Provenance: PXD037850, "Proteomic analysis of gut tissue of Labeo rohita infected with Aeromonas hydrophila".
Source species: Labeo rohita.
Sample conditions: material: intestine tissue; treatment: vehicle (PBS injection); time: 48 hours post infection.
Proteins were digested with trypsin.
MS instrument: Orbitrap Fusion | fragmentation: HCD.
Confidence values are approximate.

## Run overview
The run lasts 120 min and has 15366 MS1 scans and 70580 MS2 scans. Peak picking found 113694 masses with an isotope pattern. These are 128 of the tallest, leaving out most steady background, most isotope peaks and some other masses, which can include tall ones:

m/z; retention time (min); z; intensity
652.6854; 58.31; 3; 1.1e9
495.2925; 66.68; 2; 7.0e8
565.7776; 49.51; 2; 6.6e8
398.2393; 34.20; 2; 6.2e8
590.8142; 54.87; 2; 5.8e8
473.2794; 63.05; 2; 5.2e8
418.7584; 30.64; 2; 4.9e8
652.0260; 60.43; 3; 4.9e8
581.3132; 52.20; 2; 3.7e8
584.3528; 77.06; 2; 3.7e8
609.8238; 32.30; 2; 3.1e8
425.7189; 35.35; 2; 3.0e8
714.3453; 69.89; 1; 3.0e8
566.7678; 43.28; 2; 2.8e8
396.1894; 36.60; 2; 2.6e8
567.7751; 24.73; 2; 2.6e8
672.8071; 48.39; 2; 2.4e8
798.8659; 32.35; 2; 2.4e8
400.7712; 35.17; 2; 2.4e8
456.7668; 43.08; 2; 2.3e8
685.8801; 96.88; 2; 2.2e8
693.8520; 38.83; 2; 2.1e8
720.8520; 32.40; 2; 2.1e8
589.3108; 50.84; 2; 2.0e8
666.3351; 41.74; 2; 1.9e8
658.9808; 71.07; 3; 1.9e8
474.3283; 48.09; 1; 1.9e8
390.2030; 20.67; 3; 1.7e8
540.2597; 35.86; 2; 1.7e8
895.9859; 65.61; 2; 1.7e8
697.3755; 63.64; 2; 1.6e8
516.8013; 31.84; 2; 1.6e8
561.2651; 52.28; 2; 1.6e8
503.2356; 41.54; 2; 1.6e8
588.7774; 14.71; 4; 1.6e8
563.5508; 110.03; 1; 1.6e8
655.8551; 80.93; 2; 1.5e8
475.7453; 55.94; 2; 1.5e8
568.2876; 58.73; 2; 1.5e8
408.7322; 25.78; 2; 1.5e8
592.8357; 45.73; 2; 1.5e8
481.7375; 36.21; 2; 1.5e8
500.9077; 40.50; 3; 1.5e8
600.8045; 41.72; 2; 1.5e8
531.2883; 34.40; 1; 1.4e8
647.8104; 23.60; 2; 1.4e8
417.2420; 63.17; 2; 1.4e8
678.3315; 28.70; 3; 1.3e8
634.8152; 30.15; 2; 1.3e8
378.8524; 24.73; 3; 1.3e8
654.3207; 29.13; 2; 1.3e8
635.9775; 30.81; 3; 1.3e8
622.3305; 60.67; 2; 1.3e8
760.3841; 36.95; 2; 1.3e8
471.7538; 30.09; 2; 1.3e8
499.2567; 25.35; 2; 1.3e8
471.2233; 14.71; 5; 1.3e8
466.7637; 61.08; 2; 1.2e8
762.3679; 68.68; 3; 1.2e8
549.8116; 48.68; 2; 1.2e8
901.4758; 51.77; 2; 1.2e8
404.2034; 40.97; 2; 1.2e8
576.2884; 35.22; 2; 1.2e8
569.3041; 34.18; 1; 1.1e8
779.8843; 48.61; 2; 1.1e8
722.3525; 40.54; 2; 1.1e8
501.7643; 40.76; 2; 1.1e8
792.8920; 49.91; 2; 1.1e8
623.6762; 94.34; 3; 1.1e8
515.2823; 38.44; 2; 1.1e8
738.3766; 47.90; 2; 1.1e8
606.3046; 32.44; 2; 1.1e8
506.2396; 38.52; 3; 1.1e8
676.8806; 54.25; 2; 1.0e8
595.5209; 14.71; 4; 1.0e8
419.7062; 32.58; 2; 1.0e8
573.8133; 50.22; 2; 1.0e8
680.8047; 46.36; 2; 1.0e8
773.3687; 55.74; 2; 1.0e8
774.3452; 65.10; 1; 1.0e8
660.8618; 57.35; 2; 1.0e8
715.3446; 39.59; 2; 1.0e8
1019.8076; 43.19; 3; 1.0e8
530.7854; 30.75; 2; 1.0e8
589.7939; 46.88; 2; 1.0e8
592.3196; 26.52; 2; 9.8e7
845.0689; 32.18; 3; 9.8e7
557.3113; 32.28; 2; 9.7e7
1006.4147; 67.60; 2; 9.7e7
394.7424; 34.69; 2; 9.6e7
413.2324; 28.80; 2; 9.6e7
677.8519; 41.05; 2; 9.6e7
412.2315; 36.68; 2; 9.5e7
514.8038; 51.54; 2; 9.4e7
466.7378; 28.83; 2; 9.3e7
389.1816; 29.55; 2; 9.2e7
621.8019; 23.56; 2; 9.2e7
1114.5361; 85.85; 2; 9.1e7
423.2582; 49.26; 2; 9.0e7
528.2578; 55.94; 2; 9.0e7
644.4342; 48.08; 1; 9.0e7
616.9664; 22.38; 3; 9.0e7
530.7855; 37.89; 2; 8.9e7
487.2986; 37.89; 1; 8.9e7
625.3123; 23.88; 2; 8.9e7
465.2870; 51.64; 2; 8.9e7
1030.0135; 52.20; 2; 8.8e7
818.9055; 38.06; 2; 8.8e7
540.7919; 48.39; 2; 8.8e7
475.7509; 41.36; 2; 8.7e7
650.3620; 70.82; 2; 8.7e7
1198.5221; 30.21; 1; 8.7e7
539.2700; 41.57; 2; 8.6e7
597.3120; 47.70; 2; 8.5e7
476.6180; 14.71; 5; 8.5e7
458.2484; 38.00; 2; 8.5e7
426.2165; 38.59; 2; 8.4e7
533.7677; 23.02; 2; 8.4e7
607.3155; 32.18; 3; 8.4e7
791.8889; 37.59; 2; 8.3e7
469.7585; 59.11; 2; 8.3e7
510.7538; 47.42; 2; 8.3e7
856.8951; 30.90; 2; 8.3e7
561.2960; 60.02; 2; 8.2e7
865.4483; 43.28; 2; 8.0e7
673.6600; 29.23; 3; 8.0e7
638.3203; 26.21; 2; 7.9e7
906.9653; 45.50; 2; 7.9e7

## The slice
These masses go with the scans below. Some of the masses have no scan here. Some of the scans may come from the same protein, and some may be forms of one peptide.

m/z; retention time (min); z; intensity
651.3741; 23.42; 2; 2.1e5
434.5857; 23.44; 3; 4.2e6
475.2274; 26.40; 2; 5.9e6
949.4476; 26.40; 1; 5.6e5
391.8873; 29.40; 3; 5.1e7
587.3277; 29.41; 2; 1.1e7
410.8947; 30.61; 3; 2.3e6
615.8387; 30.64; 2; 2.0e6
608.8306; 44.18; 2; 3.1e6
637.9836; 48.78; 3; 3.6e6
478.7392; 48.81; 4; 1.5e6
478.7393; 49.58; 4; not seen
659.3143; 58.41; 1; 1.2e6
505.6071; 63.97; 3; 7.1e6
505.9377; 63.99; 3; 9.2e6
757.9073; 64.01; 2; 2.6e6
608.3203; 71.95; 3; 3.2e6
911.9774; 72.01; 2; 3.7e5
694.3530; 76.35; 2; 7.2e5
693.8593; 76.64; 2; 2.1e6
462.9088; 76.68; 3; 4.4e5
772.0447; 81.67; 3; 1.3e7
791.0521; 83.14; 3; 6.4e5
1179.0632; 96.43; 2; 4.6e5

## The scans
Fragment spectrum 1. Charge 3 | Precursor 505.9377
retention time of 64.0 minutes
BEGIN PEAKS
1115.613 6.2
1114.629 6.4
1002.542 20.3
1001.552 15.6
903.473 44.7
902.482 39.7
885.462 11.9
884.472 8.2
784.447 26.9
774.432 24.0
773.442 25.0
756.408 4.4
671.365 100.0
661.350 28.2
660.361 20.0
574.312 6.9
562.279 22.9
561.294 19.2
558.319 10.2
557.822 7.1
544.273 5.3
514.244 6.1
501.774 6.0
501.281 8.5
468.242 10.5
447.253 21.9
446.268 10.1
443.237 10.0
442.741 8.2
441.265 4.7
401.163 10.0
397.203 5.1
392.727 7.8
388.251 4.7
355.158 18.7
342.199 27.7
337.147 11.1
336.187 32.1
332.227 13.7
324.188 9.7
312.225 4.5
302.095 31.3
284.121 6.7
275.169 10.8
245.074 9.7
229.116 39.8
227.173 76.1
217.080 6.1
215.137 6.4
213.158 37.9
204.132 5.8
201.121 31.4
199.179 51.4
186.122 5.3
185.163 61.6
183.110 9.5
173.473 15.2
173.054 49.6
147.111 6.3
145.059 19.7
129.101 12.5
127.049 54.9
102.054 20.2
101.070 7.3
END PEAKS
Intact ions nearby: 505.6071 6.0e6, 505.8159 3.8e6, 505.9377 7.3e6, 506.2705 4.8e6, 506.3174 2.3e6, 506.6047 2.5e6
Assigned peaks:
  173.05 b2
  903.47 y8
  302.10 b3
  661.35 y6
  342.20 int EVL
  774.43 y7
  562.28 y5
  447.25 y4
  1002.54 y9
  102.05 immonium E
  145.06 a2
  332.23 y3
  129.10 y1-H2O
  885.46 y8-H2O
  558.32 y10++
  401.16 b4
  443.24 y8-H2O++
  324.19 int EVL-H2O
  147.11 y1
  1115.61 y10
  514.24 b5
  501.77 y9++
  544.27 y5-H2O
  441.27 int EVLV
  312.23 int VLV
  756.41 y7-H2O
Candidate peptides:
- GDEVLVELVDN[Deamidated]GKK 90%

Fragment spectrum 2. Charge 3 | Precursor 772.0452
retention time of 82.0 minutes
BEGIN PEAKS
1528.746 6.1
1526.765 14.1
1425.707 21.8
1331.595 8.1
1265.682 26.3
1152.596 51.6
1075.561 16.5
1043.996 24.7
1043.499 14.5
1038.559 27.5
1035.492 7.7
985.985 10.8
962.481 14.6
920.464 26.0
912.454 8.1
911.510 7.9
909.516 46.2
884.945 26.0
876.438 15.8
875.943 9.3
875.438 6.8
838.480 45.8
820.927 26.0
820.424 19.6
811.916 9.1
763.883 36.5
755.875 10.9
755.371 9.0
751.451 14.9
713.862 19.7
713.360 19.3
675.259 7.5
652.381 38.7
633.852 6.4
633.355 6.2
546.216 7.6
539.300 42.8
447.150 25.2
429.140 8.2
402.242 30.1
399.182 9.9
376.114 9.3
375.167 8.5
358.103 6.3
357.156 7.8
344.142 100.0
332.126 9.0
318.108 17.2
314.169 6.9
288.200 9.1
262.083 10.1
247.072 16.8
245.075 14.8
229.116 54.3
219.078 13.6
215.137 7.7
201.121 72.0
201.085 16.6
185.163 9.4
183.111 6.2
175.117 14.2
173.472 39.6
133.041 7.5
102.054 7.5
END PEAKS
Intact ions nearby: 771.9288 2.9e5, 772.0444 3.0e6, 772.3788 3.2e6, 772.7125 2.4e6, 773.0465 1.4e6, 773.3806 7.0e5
Assigned peaks:
  344.14 b3
  201.12 a2
  229.12 b2
  1152.60 y10
  909.52 y8
  838.48 y7
  539.30 y4
  652.38 y5
  763.88 y13++
  402.24 y3
  1038.56 y9
  1265.68 y11
  884.95 y15++
  920.46 y16++
  820.93 y14++ 13C
  447.15 int EDMA
  1044.00 y18++ 13C
  1425.71 y12
  713.86 y12++ 13C
  820.42 y14++
  713.36 y12++
  318.11 int DMA
  247.07 int DM
  201.09 int AE
  876.44 y15-NH3++
  751.45 y6
  245.08 int ED
  1043.50 y18++
  175.12 y1
  1526.77 y13
  219.08 int DM-CO
  755.88 y13-NH3++ 13C
  985.99 y17++
  262.08 int TC[Carbamidomethyl]
  875.94 y15-H2O++
  376.11 int EDM
  811.92 y14-NH3++
  288.20 y2
  332.13 int MAE
  755.37 y13-NH3++
  375.17 int LTC[Carbamidomethyl]
  357.16 int LTC[Carbamidomethyl]-H2O
  215.14 int LT
  546.22 b5
  133.04 immonium C(cam)
  102.05 immonium E
  675.26 b6
  314.17 int AEL
  358.10 int EDM-H2O
Candidate peptides:
- VEDMAELTC[Carbamidomethyl]LNEASVLHNLR 99%

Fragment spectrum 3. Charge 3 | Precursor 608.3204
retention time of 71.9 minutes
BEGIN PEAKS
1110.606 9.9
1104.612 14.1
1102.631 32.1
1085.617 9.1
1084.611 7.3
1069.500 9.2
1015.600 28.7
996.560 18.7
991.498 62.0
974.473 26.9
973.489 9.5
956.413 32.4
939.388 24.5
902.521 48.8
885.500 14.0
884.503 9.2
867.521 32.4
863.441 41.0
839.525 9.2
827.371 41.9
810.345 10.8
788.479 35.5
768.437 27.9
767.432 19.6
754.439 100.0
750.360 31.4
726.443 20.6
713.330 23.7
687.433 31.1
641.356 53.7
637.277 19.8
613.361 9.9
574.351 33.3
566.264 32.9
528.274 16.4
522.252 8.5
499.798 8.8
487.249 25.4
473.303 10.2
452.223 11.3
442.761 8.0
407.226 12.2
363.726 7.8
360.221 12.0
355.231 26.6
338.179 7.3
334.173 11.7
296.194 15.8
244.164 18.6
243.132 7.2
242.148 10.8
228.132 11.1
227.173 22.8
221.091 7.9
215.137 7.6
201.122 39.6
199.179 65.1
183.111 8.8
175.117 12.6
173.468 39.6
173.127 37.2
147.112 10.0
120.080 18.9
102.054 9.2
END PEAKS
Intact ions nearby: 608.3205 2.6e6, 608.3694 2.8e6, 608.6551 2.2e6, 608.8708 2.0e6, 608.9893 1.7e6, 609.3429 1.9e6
Assigned peaks:
  754.44 b6
  641.36 b5
  827.37 y6
  566.26 y4
  867.52 b7
  956.41 y7
  939.39 y7-NH3
  713.33 y5
  726.44 a6
  120.08 immonium F
  996.56 b8
  528.27 b4
  175.12 y1
  452.22 y3
  810.35 y6-NH3
  1110.61 b9
  613.36 a5
  839.53 a7
  102.05 immonium E
  1069.50 y8
  338.18 y2
Candidate peptides:
- LREELLLENFNNYR 99%

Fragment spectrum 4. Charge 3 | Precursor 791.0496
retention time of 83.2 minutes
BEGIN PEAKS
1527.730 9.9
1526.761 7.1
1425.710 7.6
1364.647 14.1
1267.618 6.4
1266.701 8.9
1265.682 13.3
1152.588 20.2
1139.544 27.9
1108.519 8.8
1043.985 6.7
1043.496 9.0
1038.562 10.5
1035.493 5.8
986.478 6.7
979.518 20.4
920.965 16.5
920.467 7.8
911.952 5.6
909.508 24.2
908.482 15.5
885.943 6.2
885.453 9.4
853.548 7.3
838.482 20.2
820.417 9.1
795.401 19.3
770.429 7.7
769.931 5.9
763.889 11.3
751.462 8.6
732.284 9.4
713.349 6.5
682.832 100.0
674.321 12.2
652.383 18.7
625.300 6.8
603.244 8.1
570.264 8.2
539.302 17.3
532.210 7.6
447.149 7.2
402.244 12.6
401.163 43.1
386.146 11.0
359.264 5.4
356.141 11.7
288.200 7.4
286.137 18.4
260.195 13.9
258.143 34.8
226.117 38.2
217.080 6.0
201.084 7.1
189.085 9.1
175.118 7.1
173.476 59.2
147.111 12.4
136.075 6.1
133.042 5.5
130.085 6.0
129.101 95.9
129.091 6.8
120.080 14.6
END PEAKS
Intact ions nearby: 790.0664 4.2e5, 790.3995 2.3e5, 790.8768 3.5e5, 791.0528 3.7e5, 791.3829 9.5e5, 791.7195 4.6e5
Against scan 2, the neutral mass is about 57.01 Da heavier. Shared peaks include scan 2's y11, y12, y12++, y13, y13++, y14++, y16++ and y18++. Shifted by that mass: scan 2's b2 to 286.14, b3 to 401.16, b5 to 603.24, b6 to 732.28.
Assigned peaks:
  129.10 a1
  401.16 b3
  258.14 a2
  909.51 y8
  1152.59 y10
  838.48 y7
  652.38 y5
  286.14 b2
  539.30 y4
  920.97 y16++ 13C
  1265.68 y11
  402.24 y3
  763.89 y13++
  1038.56 y9
  732.28 b6
  820.42 y14++
  1043.50 y18++
  751.46 y6
  603.24 b5
  920.47 y16++
  532.21 b4
  1425.71 y12
  288.20 y2
  447.15 int EDMA
  1526.76 y13
  175.12 y1
  201.08 int AE
  713.35 y12++
  911.95 y16-NH3++
  133.04 immonium C(cam)
Candidate peptides:
- [Carbamidomethyl]-VEDMAELTC[Carbamidomethyl]LNEASVLHNLR 65%
- VE[Carbamidomethyl]DMAELTC[Carbamidomethyl]LNEASVLHNLR 5%

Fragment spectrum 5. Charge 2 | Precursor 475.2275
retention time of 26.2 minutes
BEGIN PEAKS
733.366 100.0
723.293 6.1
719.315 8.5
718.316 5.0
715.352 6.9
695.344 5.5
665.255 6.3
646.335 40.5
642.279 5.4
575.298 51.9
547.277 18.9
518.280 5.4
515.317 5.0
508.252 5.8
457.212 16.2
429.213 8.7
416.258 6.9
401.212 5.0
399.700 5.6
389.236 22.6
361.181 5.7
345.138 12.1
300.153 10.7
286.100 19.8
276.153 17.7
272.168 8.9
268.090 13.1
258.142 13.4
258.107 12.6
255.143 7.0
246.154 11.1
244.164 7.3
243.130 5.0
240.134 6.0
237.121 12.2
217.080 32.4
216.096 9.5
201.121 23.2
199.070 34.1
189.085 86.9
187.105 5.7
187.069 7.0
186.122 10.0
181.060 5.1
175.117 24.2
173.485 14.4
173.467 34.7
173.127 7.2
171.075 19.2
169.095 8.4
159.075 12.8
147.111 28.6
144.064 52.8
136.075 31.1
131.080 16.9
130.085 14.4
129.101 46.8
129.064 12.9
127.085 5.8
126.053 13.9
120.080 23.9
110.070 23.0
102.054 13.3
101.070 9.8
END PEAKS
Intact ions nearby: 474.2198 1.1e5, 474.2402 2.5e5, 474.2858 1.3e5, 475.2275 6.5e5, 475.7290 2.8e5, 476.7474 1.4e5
Assigned peaks:
  733.37 y7
  189.09 a2
  575.30 y5
  129.10 y1-H2O
  646.34 y6
  199.07 b2-H2O
  217.08 b2
  147.11 y1
  389.24 y3
  286.10 b3-H2O
  276.15 y2
  131.08 int SA-CO
  130.09 y1-NH3
  258.14 y2-H2O
  102.05 immonium E
  129.06 int AG
  159.08 int SA
  258.11 int AGE
  345.14 int SAGE
  300.15 int GEL
  101.07 int AG-CO
  216.10 int SAG
  187.07 int GE
  715.35 y7-H2O
  518.28 y4
  243.13 int EL
Candidate peptides:
- DTSAGELEK 99%

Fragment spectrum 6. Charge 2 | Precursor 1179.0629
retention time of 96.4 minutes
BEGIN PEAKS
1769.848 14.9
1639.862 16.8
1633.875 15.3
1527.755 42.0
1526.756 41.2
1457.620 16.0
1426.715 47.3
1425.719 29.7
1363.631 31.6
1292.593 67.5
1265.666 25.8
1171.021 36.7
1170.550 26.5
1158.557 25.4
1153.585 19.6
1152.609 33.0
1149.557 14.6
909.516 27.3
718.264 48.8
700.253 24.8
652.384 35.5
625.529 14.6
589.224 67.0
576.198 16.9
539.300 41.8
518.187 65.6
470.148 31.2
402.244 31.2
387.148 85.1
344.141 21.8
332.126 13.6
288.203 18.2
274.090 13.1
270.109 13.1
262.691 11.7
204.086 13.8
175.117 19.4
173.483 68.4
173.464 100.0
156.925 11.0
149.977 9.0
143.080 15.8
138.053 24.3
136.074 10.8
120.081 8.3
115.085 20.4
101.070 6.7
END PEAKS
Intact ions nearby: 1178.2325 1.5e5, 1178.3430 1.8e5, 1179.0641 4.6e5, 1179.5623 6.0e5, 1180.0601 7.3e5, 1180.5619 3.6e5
Against scan 2, this peptide measures about 43.00 Da heavier. The peaks in common include that scan's y3, y4, y5, y8, y10, y11, y12 and y13. Shifted by that mass: that scan's b3 to 387.15, b5 to 589.22, b6 to 718.26.
Assigned peaks:
  387.15 b3
  589.22 b5
  518.19 b4
  718.26 b6
  1426.72 y12 13C
  1527.76 y13 13C
  539.30 y4
  1526.76 y13
  652.38 y5
  1152.61 y10
  402.24 y3
  1425.72 y12
  909.52 y8
  1170.55 precursor-NH3++
  1265.67 y11
  700.25 b6-H2O
  115.09 a1
  175.12 y1
  288.20 y2
  1639.86 y14
  143.08 b1
  332.13 int MAE
Candidate peptides:
- [Carbamyl]-VEDMAELTC[Carbamidomethyl]LNEASVLHNLR 90%

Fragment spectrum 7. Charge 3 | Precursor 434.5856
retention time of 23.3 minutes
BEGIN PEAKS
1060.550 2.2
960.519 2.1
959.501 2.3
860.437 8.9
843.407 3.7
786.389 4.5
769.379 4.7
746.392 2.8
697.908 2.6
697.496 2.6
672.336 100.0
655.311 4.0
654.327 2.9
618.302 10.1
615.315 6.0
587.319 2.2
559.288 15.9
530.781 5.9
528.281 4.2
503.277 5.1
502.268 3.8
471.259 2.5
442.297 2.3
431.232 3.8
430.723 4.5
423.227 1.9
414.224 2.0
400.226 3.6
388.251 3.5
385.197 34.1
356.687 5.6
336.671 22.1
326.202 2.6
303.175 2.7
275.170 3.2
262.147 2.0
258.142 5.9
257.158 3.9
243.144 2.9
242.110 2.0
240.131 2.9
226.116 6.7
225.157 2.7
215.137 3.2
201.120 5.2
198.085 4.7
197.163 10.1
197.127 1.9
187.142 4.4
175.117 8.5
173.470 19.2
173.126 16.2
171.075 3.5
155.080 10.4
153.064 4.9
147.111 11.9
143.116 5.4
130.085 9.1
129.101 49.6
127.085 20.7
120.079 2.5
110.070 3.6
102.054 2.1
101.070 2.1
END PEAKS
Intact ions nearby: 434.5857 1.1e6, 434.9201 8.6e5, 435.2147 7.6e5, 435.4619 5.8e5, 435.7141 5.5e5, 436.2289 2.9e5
Assigned peaks:
  129.10 y1-H2O
  147.11 y1
  618.30 y5
  130.09 y1-NH3
  860.44 y7
  258.14 y2-NH3
  530.78 y9++
  503.28 y4
  430.72 y7++
  257.16 y2-H2O
  843.41 y7-NH3
  388.25 y3
  275.17 y2
  746.39 y6
  225.16 b2-NH3
  326.20 b3-NH3
  959.50 y8
  442.30 b4
  587.32 y10++
  1060.55 y9
  101.07 immonium Q
Candidate peptides:
- KITVNKDDIQK 99%

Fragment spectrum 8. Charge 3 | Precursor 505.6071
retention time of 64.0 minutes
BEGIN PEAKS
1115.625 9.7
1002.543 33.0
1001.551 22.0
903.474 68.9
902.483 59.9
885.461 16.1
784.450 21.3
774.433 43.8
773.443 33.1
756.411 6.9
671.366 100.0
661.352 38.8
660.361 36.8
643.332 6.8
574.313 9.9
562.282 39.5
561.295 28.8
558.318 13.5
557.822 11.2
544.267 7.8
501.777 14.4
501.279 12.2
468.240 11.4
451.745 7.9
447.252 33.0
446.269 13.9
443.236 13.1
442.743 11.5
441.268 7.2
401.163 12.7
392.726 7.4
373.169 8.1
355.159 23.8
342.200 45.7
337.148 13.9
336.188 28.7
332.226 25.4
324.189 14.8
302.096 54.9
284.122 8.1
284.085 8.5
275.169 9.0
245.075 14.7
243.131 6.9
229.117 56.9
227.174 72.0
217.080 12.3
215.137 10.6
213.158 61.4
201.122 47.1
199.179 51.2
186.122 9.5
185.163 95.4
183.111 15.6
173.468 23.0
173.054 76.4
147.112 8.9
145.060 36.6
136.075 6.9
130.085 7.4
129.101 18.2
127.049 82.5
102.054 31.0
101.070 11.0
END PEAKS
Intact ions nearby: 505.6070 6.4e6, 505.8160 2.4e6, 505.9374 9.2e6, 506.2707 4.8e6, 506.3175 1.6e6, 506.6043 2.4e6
Relative to scan 1, this peptide measures about 0.99 Da lighter. The peaks in common include scan 1's b2, b3, b4, y1 and y3. Shifted by that mass: that scan's y4 to 446.27, y5 to 561.30, y6 to 660.36, y7 to 773.44, y8 to 902.48.
Assigned peaks:
  173.05 b2
  902.48 y8
  302.10 b3
  342.20 int EVL
  660.36 y6
  145.06 a2
  773.44 y7
  102.05 immonium E
  561.30 y5
  332.23 y3
  1001.55 y9
  129.10 y1-H2O
  885.46 y8-NH3
  324.19 int EVL-H2O
  501.78 y9++ 13C
  446.27 y4
  443.24 y8-NH3++
  401.16 b4
  501.28 y9++
  442.74 y8-H2O++
  557.82 y10++
  147.11 y1
  284.09 b3-H2O
  373.17 a4
  451.75 y8++
  544.27 y5-NH3
  130.09 y1-NH3
  441.27 int EVLV
  756.41 y7-NH3
  643.33 y6-NH3
Candidate peptides:
- GDEVLVELVDNGKK 99%

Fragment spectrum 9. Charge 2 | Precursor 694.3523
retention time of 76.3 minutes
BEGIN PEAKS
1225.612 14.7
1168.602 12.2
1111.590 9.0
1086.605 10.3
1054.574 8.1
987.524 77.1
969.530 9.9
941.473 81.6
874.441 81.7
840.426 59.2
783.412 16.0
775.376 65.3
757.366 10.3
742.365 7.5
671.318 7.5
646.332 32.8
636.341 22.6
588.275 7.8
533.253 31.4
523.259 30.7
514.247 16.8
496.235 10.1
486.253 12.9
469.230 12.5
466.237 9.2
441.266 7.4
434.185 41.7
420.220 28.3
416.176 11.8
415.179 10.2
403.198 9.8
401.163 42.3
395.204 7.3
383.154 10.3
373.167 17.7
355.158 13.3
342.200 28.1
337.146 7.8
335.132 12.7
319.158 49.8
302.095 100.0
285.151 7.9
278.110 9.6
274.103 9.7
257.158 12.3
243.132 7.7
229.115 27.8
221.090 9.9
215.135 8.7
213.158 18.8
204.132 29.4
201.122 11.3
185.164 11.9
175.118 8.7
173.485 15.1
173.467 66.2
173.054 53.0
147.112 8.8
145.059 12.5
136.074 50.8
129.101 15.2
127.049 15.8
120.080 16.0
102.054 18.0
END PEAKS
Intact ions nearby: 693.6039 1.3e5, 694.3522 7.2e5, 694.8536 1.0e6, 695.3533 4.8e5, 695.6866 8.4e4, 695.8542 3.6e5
Relative to scan 1, the neutral mass is about 128.10 Da lighter. Shared peaks include that scan's b2, b3, b4, b5 and y1. Moved by the same mass: that scan's y3 to 204.13 (y2 here), y4 to 319.16 (y3 here), y5 to 434.19 (y4 here), y6 to 533.25 (y5 here), y7 to 646.33 (y6 here).
Assigned peaks:
  302.10 b3
  874.44 y8
  987.52 y9
  775.38 y7
  173.05 b2
  319.16 y3
  401.16 b4
  434.19 y4
  646.33 y6
  533.25 y5
  204.13 y2
  342.20 int EVL
  229.12 int EV
  213.16 int VL
  102.05 immonium E
  373.17 a4
  514.25 b5
  129.10 y1-H2O
  486.25 a5
  145.06 a2
  185.16 int VL-CO
  416.18 y4-H2O
  201.12 int EV-CO
  383.15 b4-H2O
  757.37 y7-H2O
  1086.61 y10
  496.24 b5-H2O
  274.10 a3
  147.11 y1
  215.14 int EL-CO
  243.13 int EL
  441.27 int EVLV
Candidate peptides:
- GDEVLVELVDN[Deamidated]GK 99%

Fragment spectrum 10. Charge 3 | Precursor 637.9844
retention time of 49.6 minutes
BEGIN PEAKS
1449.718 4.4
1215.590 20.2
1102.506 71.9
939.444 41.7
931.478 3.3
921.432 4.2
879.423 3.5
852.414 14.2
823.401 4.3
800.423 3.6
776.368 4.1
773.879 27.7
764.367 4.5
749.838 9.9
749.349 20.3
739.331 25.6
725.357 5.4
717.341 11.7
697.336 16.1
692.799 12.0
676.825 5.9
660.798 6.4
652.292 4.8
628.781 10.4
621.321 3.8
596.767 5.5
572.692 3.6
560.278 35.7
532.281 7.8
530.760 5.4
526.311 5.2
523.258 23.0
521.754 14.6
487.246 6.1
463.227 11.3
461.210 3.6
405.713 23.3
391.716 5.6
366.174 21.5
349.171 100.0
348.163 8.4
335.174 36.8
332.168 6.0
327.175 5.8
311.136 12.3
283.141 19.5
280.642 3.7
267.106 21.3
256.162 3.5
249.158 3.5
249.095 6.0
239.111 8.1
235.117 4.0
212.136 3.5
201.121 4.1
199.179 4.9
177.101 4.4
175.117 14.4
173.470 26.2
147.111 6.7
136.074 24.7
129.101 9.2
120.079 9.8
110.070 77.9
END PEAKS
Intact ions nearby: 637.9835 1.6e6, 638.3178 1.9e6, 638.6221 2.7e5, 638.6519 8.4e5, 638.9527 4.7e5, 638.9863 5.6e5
Assigned peaks:
  349.17 b6++
  110.07 immonium H
  1102.51 y9
  939.44 y8
  560.28 b5
  773.88 y13++
  739.33 y6
  136.07 immonium Y
  405.71 b7++
  523.26 y4
  366.17 b3
  267.11 b2
  1215.59 y10
  697.34 b6
  521.75 b9-H2O++
  175.12 y1
  852.41 y7
  463.23 b4
  348.16 b3-H2O
  239.11 a2
  532.28 a5
  487.25 b8++
  332.17 int PPH
  249.10 b2-H2O
  676.83 y11++
  725.36 y12++
  530.76 b9++
  921.43 y8-H2O
  201.12 int SI
  235.12 int PH
  280.64 b5++
  879.42 y15-NH3++
Candidate peptides:
- HEVPPHIYSITDNAYR 99%

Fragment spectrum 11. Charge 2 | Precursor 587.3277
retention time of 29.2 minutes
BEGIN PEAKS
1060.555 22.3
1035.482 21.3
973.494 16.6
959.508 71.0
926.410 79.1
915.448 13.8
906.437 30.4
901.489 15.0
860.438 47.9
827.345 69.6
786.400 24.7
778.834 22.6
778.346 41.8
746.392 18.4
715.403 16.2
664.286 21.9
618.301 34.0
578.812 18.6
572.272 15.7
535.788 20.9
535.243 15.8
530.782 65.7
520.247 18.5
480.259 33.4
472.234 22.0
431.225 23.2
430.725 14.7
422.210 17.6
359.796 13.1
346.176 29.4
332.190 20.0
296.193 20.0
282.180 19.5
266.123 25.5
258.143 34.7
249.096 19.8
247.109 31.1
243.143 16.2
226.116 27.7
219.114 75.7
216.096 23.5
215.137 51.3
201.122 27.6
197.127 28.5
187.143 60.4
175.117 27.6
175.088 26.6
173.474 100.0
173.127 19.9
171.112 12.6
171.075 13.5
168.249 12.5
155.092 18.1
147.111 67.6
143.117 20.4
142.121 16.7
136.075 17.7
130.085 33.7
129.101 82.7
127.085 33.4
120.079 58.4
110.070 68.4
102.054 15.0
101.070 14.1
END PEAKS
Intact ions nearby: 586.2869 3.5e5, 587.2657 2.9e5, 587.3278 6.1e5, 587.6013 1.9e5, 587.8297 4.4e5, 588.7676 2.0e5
Compared with scan 7, the neutral mass is about 128.09 Da lighter. Recurring here: that scan's y1, y5, y6, y7, y7++, y8, y9 and y9++.
Assigned peaks:
  129.10 y1-H2O
  959.51 y8
  147.11 y1
  530.78 y9++
  187.14 a2
  215.14 b2
  860.44 y7
  258.14 y2-NH3
  618.30 y5
  130.09 y1-NH3
  480.26 y8++
  197.13 b2-H2O
  786.40 b7
  1060.56 y9
  472.23 int KDDI
  296.19 b3-H2O
  578.81 precursor-NH3++
  746.39 y6
  422.21 y7-NH3++
  430.73 y7++
  101.07 immonium Q
Candidate peptides:
- ITVNKDDIQK 99%

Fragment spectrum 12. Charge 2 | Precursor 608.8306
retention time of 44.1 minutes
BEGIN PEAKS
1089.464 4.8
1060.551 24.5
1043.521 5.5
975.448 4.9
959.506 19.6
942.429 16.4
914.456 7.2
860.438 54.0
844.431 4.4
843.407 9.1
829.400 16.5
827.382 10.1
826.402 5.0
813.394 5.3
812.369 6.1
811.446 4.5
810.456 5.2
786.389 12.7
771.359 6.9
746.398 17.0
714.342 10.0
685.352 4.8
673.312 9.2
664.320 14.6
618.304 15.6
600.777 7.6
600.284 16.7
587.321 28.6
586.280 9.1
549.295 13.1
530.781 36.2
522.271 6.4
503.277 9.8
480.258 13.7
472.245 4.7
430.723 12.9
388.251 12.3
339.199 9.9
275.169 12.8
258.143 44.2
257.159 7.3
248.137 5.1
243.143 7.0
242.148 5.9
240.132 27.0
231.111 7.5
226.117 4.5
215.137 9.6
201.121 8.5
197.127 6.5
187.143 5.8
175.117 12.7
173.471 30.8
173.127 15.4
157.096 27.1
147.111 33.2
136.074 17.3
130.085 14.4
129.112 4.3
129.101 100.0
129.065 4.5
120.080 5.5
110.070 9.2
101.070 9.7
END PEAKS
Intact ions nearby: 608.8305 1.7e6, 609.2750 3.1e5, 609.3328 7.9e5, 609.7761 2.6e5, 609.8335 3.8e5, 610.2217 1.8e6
Compared with scan 11, the neutral mass is about 43.01 Da heavier. Shared peaks include scan 11's y5, y6, y7, y7++, y8, y8++, y9 and y9++. Moved by the same mass: that scan's b2 to 258.14, b7 to 829.40.
Assigned peaks:
  129.10 a1
  860.44 y7
  258.14 b2
  530.78 y9++
  147.11 y1
  157.10 b1
  240.13 b2-H2O
  1060.55 y9
  959.51 y8
  746.40 y6
  829.40 b7
  618.30 y5
  173.13 int TV-CO
  130.09 y1-NH3
  480.26 y8++
  430.72 y7++
  275.17 y2
  388.25 y3
  339.20 b3-H2O
  503.28 y4
  101.07 immonium Q
  843.41 y7-NH3
  201.12 int TV
  257.16 y2-H2O
  243.14 int NK
  522.27 y9-NH3++
  812.37 b7-NH3
  242.15 int IQ
  1043.52 y9-NH3
Candidate peptides:
- [Carbamyl]-ITVNKDDIQK 85%

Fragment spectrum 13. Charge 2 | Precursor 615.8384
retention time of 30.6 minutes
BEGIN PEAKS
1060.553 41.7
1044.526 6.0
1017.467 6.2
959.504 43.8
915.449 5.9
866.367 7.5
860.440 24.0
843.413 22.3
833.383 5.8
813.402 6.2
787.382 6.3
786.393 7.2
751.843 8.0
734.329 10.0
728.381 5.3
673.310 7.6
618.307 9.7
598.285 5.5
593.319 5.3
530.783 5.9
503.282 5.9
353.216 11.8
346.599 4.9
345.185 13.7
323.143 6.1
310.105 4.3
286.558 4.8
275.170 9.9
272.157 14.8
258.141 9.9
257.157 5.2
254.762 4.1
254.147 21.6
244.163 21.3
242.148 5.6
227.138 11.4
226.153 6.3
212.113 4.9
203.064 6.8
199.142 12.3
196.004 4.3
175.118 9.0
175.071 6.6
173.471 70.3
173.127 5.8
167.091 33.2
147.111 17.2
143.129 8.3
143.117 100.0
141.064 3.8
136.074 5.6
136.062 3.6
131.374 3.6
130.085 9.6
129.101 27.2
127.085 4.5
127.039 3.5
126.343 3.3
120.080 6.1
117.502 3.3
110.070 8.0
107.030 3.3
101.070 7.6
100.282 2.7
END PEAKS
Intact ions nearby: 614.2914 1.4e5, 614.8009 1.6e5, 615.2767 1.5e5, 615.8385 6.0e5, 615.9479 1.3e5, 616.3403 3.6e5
Relative to scan 11, this peptide measures about 57.02 Da heavier. The peaks in common include that scan's y1, y5, y7, y8, y9 and y9++. Shifted by that mass: that scan's b2 to 272.16, b7 to 843.41.
Assigned peaks:
  143.12 a1
  959.50 y8
  1060.55 y9
  129.10 y1-H2O
  860.44 y7
  843.41 b7
  254.15 b2-H2O
  244.16 a2
  147.11 y1
  272.16 b2
  353.22 b3-H2O
  275.17 y2
  258.14 y2-NH3
  618.31 y5
  130.09 y1-NH3
  101.07 immonium Q
  530.78 y9++
  503.28 y4
  242.15 int IQ
  728.38 b6
  257.16 y2-H2O
Candidate peptides:
- [Carbamidomethyl]-ITVNKDDIQK 80%

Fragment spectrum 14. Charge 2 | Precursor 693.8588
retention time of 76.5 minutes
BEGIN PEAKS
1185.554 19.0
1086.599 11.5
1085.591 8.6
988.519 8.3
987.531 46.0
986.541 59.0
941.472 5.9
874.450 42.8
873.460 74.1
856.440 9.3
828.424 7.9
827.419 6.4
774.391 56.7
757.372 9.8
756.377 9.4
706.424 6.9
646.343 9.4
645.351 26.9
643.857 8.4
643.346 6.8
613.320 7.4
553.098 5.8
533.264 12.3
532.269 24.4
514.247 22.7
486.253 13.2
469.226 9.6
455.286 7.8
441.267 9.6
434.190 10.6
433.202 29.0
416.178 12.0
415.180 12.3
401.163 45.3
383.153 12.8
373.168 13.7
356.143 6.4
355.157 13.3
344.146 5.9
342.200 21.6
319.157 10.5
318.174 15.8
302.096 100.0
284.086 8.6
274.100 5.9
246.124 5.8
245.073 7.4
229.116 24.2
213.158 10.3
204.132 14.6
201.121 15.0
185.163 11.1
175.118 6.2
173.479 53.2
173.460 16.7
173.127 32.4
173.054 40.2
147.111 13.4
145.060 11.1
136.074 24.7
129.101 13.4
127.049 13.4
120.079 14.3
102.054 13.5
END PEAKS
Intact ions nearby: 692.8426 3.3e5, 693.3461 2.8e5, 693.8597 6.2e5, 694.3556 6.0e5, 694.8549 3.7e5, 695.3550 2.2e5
Compared with scan 9, the neutral mass is about 0.99 Da lighter. The peaks in common include that scan's b2, b3, b4, b5, y1 and y2. Shifted by that mass: that scan's y3 to 318.17, y4 to 433.20, y5 to 532.27, y6 to 645.35, y7 to 774.39.
Assigned peaks:
  302.10 b3
  873.46 y8
  986.54 y9
  774.39 y7
  401.16 b4
  173.05 b2
  433.20 y4
  645.35 y6
  532.27 y5
  229.12 int EV
  514.25 b5
  342.20 int EVL
  318.17 y3
  201.12 int EV-CO
  204.13 y2
  373.17 a4
  102.05 immonium E
  147.11 y1
  129.10 y1-H2O
  486.25 a5
  383.15 b4-H2O
  416.18 y4-NH3
  145.06 a2
  185.16 int VL-CO
  213.16 int VL
  757.37 y7-NH3
  441.27 int EVLV
  756.38 y7-H2O
  856.44 y8-NH3
  284.09 b3-H2O
  455.29 int LVEL
  245.07 int DE
  274.10 a3
Candidate peptides:
- GDEVLVELVDNGK 99%

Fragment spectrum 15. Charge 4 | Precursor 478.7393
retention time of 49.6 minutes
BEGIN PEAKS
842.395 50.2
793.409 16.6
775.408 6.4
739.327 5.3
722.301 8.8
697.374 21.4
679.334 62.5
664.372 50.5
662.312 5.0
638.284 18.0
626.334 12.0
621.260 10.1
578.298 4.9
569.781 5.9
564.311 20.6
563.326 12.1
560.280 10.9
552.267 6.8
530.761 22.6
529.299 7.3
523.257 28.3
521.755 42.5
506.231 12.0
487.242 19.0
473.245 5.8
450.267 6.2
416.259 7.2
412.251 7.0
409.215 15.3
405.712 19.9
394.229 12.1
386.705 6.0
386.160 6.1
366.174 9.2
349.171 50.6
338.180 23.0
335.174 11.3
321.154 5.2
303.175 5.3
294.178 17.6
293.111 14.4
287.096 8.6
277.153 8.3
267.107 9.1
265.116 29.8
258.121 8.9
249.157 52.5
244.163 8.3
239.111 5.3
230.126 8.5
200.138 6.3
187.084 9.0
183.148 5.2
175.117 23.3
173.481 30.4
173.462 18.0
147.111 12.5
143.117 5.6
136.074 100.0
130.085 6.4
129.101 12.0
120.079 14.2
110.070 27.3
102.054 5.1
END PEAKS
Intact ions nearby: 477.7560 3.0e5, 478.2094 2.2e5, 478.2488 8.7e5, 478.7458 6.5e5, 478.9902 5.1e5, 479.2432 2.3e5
The same neutral mass as scan 10, at another charge and at about the same time. Recurring here: that scan's b5, b6++, b7++, b8++, b9++, y1, y4 and y6.
Assigned peaks:
  136.07 immonium Y
  349.17 b6++
  521.76 b9-H2O++
  523.26 y4
  110.07 immonium H
  175.12 y1
  338.18 y2
  530.76 b9++
  405.71 b7++
  487.24 b8++
  638.28 y5
  409.22 y3
  506.23 y4-NH3
  560.28 b5
  621.26 y5-NH3
  366.17 b3
  267.11 b2
  722.30 y6-NH3
  239.11 a2
  739.33 y6
  321.15 y2-NH3
  102.05 immonium E
  578.30 b10-H2O++
Candidate peptides:
- HEVPPHIYSITDNAYR 99%
Probable second peptide in the scan: LYDNGVFK (2+), giving y1 147.11, b2 277.15, y2 294.18, y4 450.27, y5 564.31, b6 662.31, y6 679.33, y7 842.40

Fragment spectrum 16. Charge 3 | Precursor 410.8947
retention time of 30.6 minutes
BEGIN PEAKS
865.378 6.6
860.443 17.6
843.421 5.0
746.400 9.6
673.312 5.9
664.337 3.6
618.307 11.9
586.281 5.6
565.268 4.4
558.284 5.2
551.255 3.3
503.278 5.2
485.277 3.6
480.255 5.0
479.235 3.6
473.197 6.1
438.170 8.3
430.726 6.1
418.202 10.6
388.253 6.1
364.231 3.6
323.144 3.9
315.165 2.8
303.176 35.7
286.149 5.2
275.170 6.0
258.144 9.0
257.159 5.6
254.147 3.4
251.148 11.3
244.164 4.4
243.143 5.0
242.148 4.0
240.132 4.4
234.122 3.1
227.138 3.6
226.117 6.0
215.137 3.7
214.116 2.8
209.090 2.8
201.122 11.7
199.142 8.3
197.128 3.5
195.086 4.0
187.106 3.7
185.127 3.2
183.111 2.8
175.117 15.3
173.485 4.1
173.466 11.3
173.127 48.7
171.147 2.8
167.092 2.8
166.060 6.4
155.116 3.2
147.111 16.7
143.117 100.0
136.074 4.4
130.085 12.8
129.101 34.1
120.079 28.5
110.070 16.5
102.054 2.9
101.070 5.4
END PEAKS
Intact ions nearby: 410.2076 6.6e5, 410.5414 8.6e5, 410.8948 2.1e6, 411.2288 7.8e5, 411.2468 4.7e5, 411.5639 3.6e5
Against scan 11, this peptide measures about 57.02 Da heavier. Recurring here: scan 11's y1, y5, y6, y7, y7++ and y8++. Shifted by that mass: that scan's b7 to 843.42.
Assigned peaks:
  143.12 a1
  129.10 y1-H2O
  860.44 y7
  147.11 y1
  130.09 y1-NH3
  618.31 y5
  746.40 y6
  258.14 y2-NH3
  473.20 int NKDD
  388.25 y3
  430.73 y7++
  275.17 y2
  257.16 y2-H2O
  101.07 immonium Q
  503.28 y4
  843.42 b7
  243.14 y4-H2O++
  480.26 y8++
  244.16 a2
  485.28 b4
  254.15 b2-H2O
  315.17 int TVN
Candidate peptides:
- [Carbamidomethyl]-ITVNKDDIQK 70%

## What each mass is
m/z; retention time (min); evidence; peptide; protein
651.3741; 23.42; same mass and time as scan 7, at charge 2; KITVNKDDIQK; Myosin-11-like isoform X1 (A0A498NNZ3)
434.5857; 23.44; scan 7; KITVNKDDIQK; Myosin-11-like isoform X1 (A0A498NNZ3)
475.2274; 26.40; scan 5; DTSAGELEK; Myosin-11-like isoform X1 (A0A498NNZ3)
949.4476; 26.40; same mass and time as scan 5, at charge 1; DTSAGELEK; Myosin-11-like isoform X1 (A0A498NNZ3)
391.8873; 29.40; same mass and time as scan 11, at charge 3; ITVNKDDIQK; Myosin-11-like isoform X1 (A0A498NNZ3)
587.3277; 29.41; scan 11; ITVNKDDIQK; Myosin-11-like isoform X1 (A0A498NNZ3)
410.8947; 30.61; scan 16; [Carbamidomethyl]-ITVNKDDIQK (uncertain); Myosin-11-like isoform X1 (A0A498NNZ3), if the peptide is right
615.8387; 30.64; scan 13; [Carbamidomethyl]-ITVNKDDIQK (uncertain); Myosin-11-like isoform X1 (A0A498NNZ3), if the peptide is right
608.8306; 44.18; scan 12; [Carbamyl]-ITVNKDDIQK; Myosin-11-like isoform X1 (A0A498NNZ3)
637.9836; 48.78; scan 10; HEVPPHIYSITDNAYR; Myosin-11-like isoform X1 (A0A498NNZ3)
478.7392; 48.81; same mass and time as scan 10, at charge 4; HEVPPHIYSITDNAYR; Myosin-11-like isoform X1 (A0A498NNZ3)
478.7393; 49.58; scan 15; HEVPPHIYSITDNAYR; Myosin-11-like isoform X1 (A0A498NNZ3)
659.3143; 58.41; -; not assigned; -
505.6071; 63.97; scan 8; GDEVLVELVDNGKK; Myosin-11-like isoform X1 (A0A498NNZ3)
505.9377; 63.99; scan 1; GDEVLVELVDN[Deamidated]GKK; Myosin-11-like isoform X1 (A0A498NNZ3)
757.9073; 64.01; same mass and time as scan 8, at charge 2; GDEVLVELVDNGKK; Myosin-11-like isoform X1 (A0A498NNZ3)
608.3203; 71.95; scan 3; LREELLLENFNNYR; Myosin-11-like isoform X1 (A0A498NNZ3)
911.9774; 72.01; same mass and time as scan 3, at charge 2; LREELLLENFNNYR; Myosin-11-like isoform X1 (A0A498NNZ3)
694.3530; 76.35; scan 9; GDEVLVELVDN[Deamidated]GK; Myosin-11-like isoform X1 (A0A498NNZ3)
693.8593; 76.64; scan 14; GDEVLVELVDNGK; Myosin-11-like isoform X1 (A0A498NNZ3)
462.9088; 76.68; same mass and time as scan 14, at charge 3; GDEVLVELVDNGK; Myosin-11-like isoform X1 (A0A498NNZ3)
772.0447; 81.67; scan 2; VEDMAELTC[Carbamidomethyl]LNEASVLHNLR; Myosin-11-like isoform X1 (A0A498NNZ3)
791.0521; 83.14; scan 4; [Carbamidomethyl]-VEDMAELTC[Carbamidomethyl]LNEASVLHNLR (uncertain); Myosin-11-like isoform X1 (A0A498NNZ3), if the peptide is right
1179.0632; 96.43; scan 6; [Carbamyl]-VEDMAELTC[Carbamidomethyl]LNEASVLHNLR; Myosin-11-like isoform X1 (A0A498NNZ3)

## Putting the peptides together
- Scans 1, 2, 3, 5, 6, 7, 8, 9, 10, 11, 12, 14 and 15: 8 peptides of Myosin-11-like isoform X1 (ROHU_015601, A0A498NNZ3). These scans cover residues 54-77, 86-105, 147-162, 206-214 and 293-306 of its 1816 residues. Scans 4, 13 and 16 may belong here too.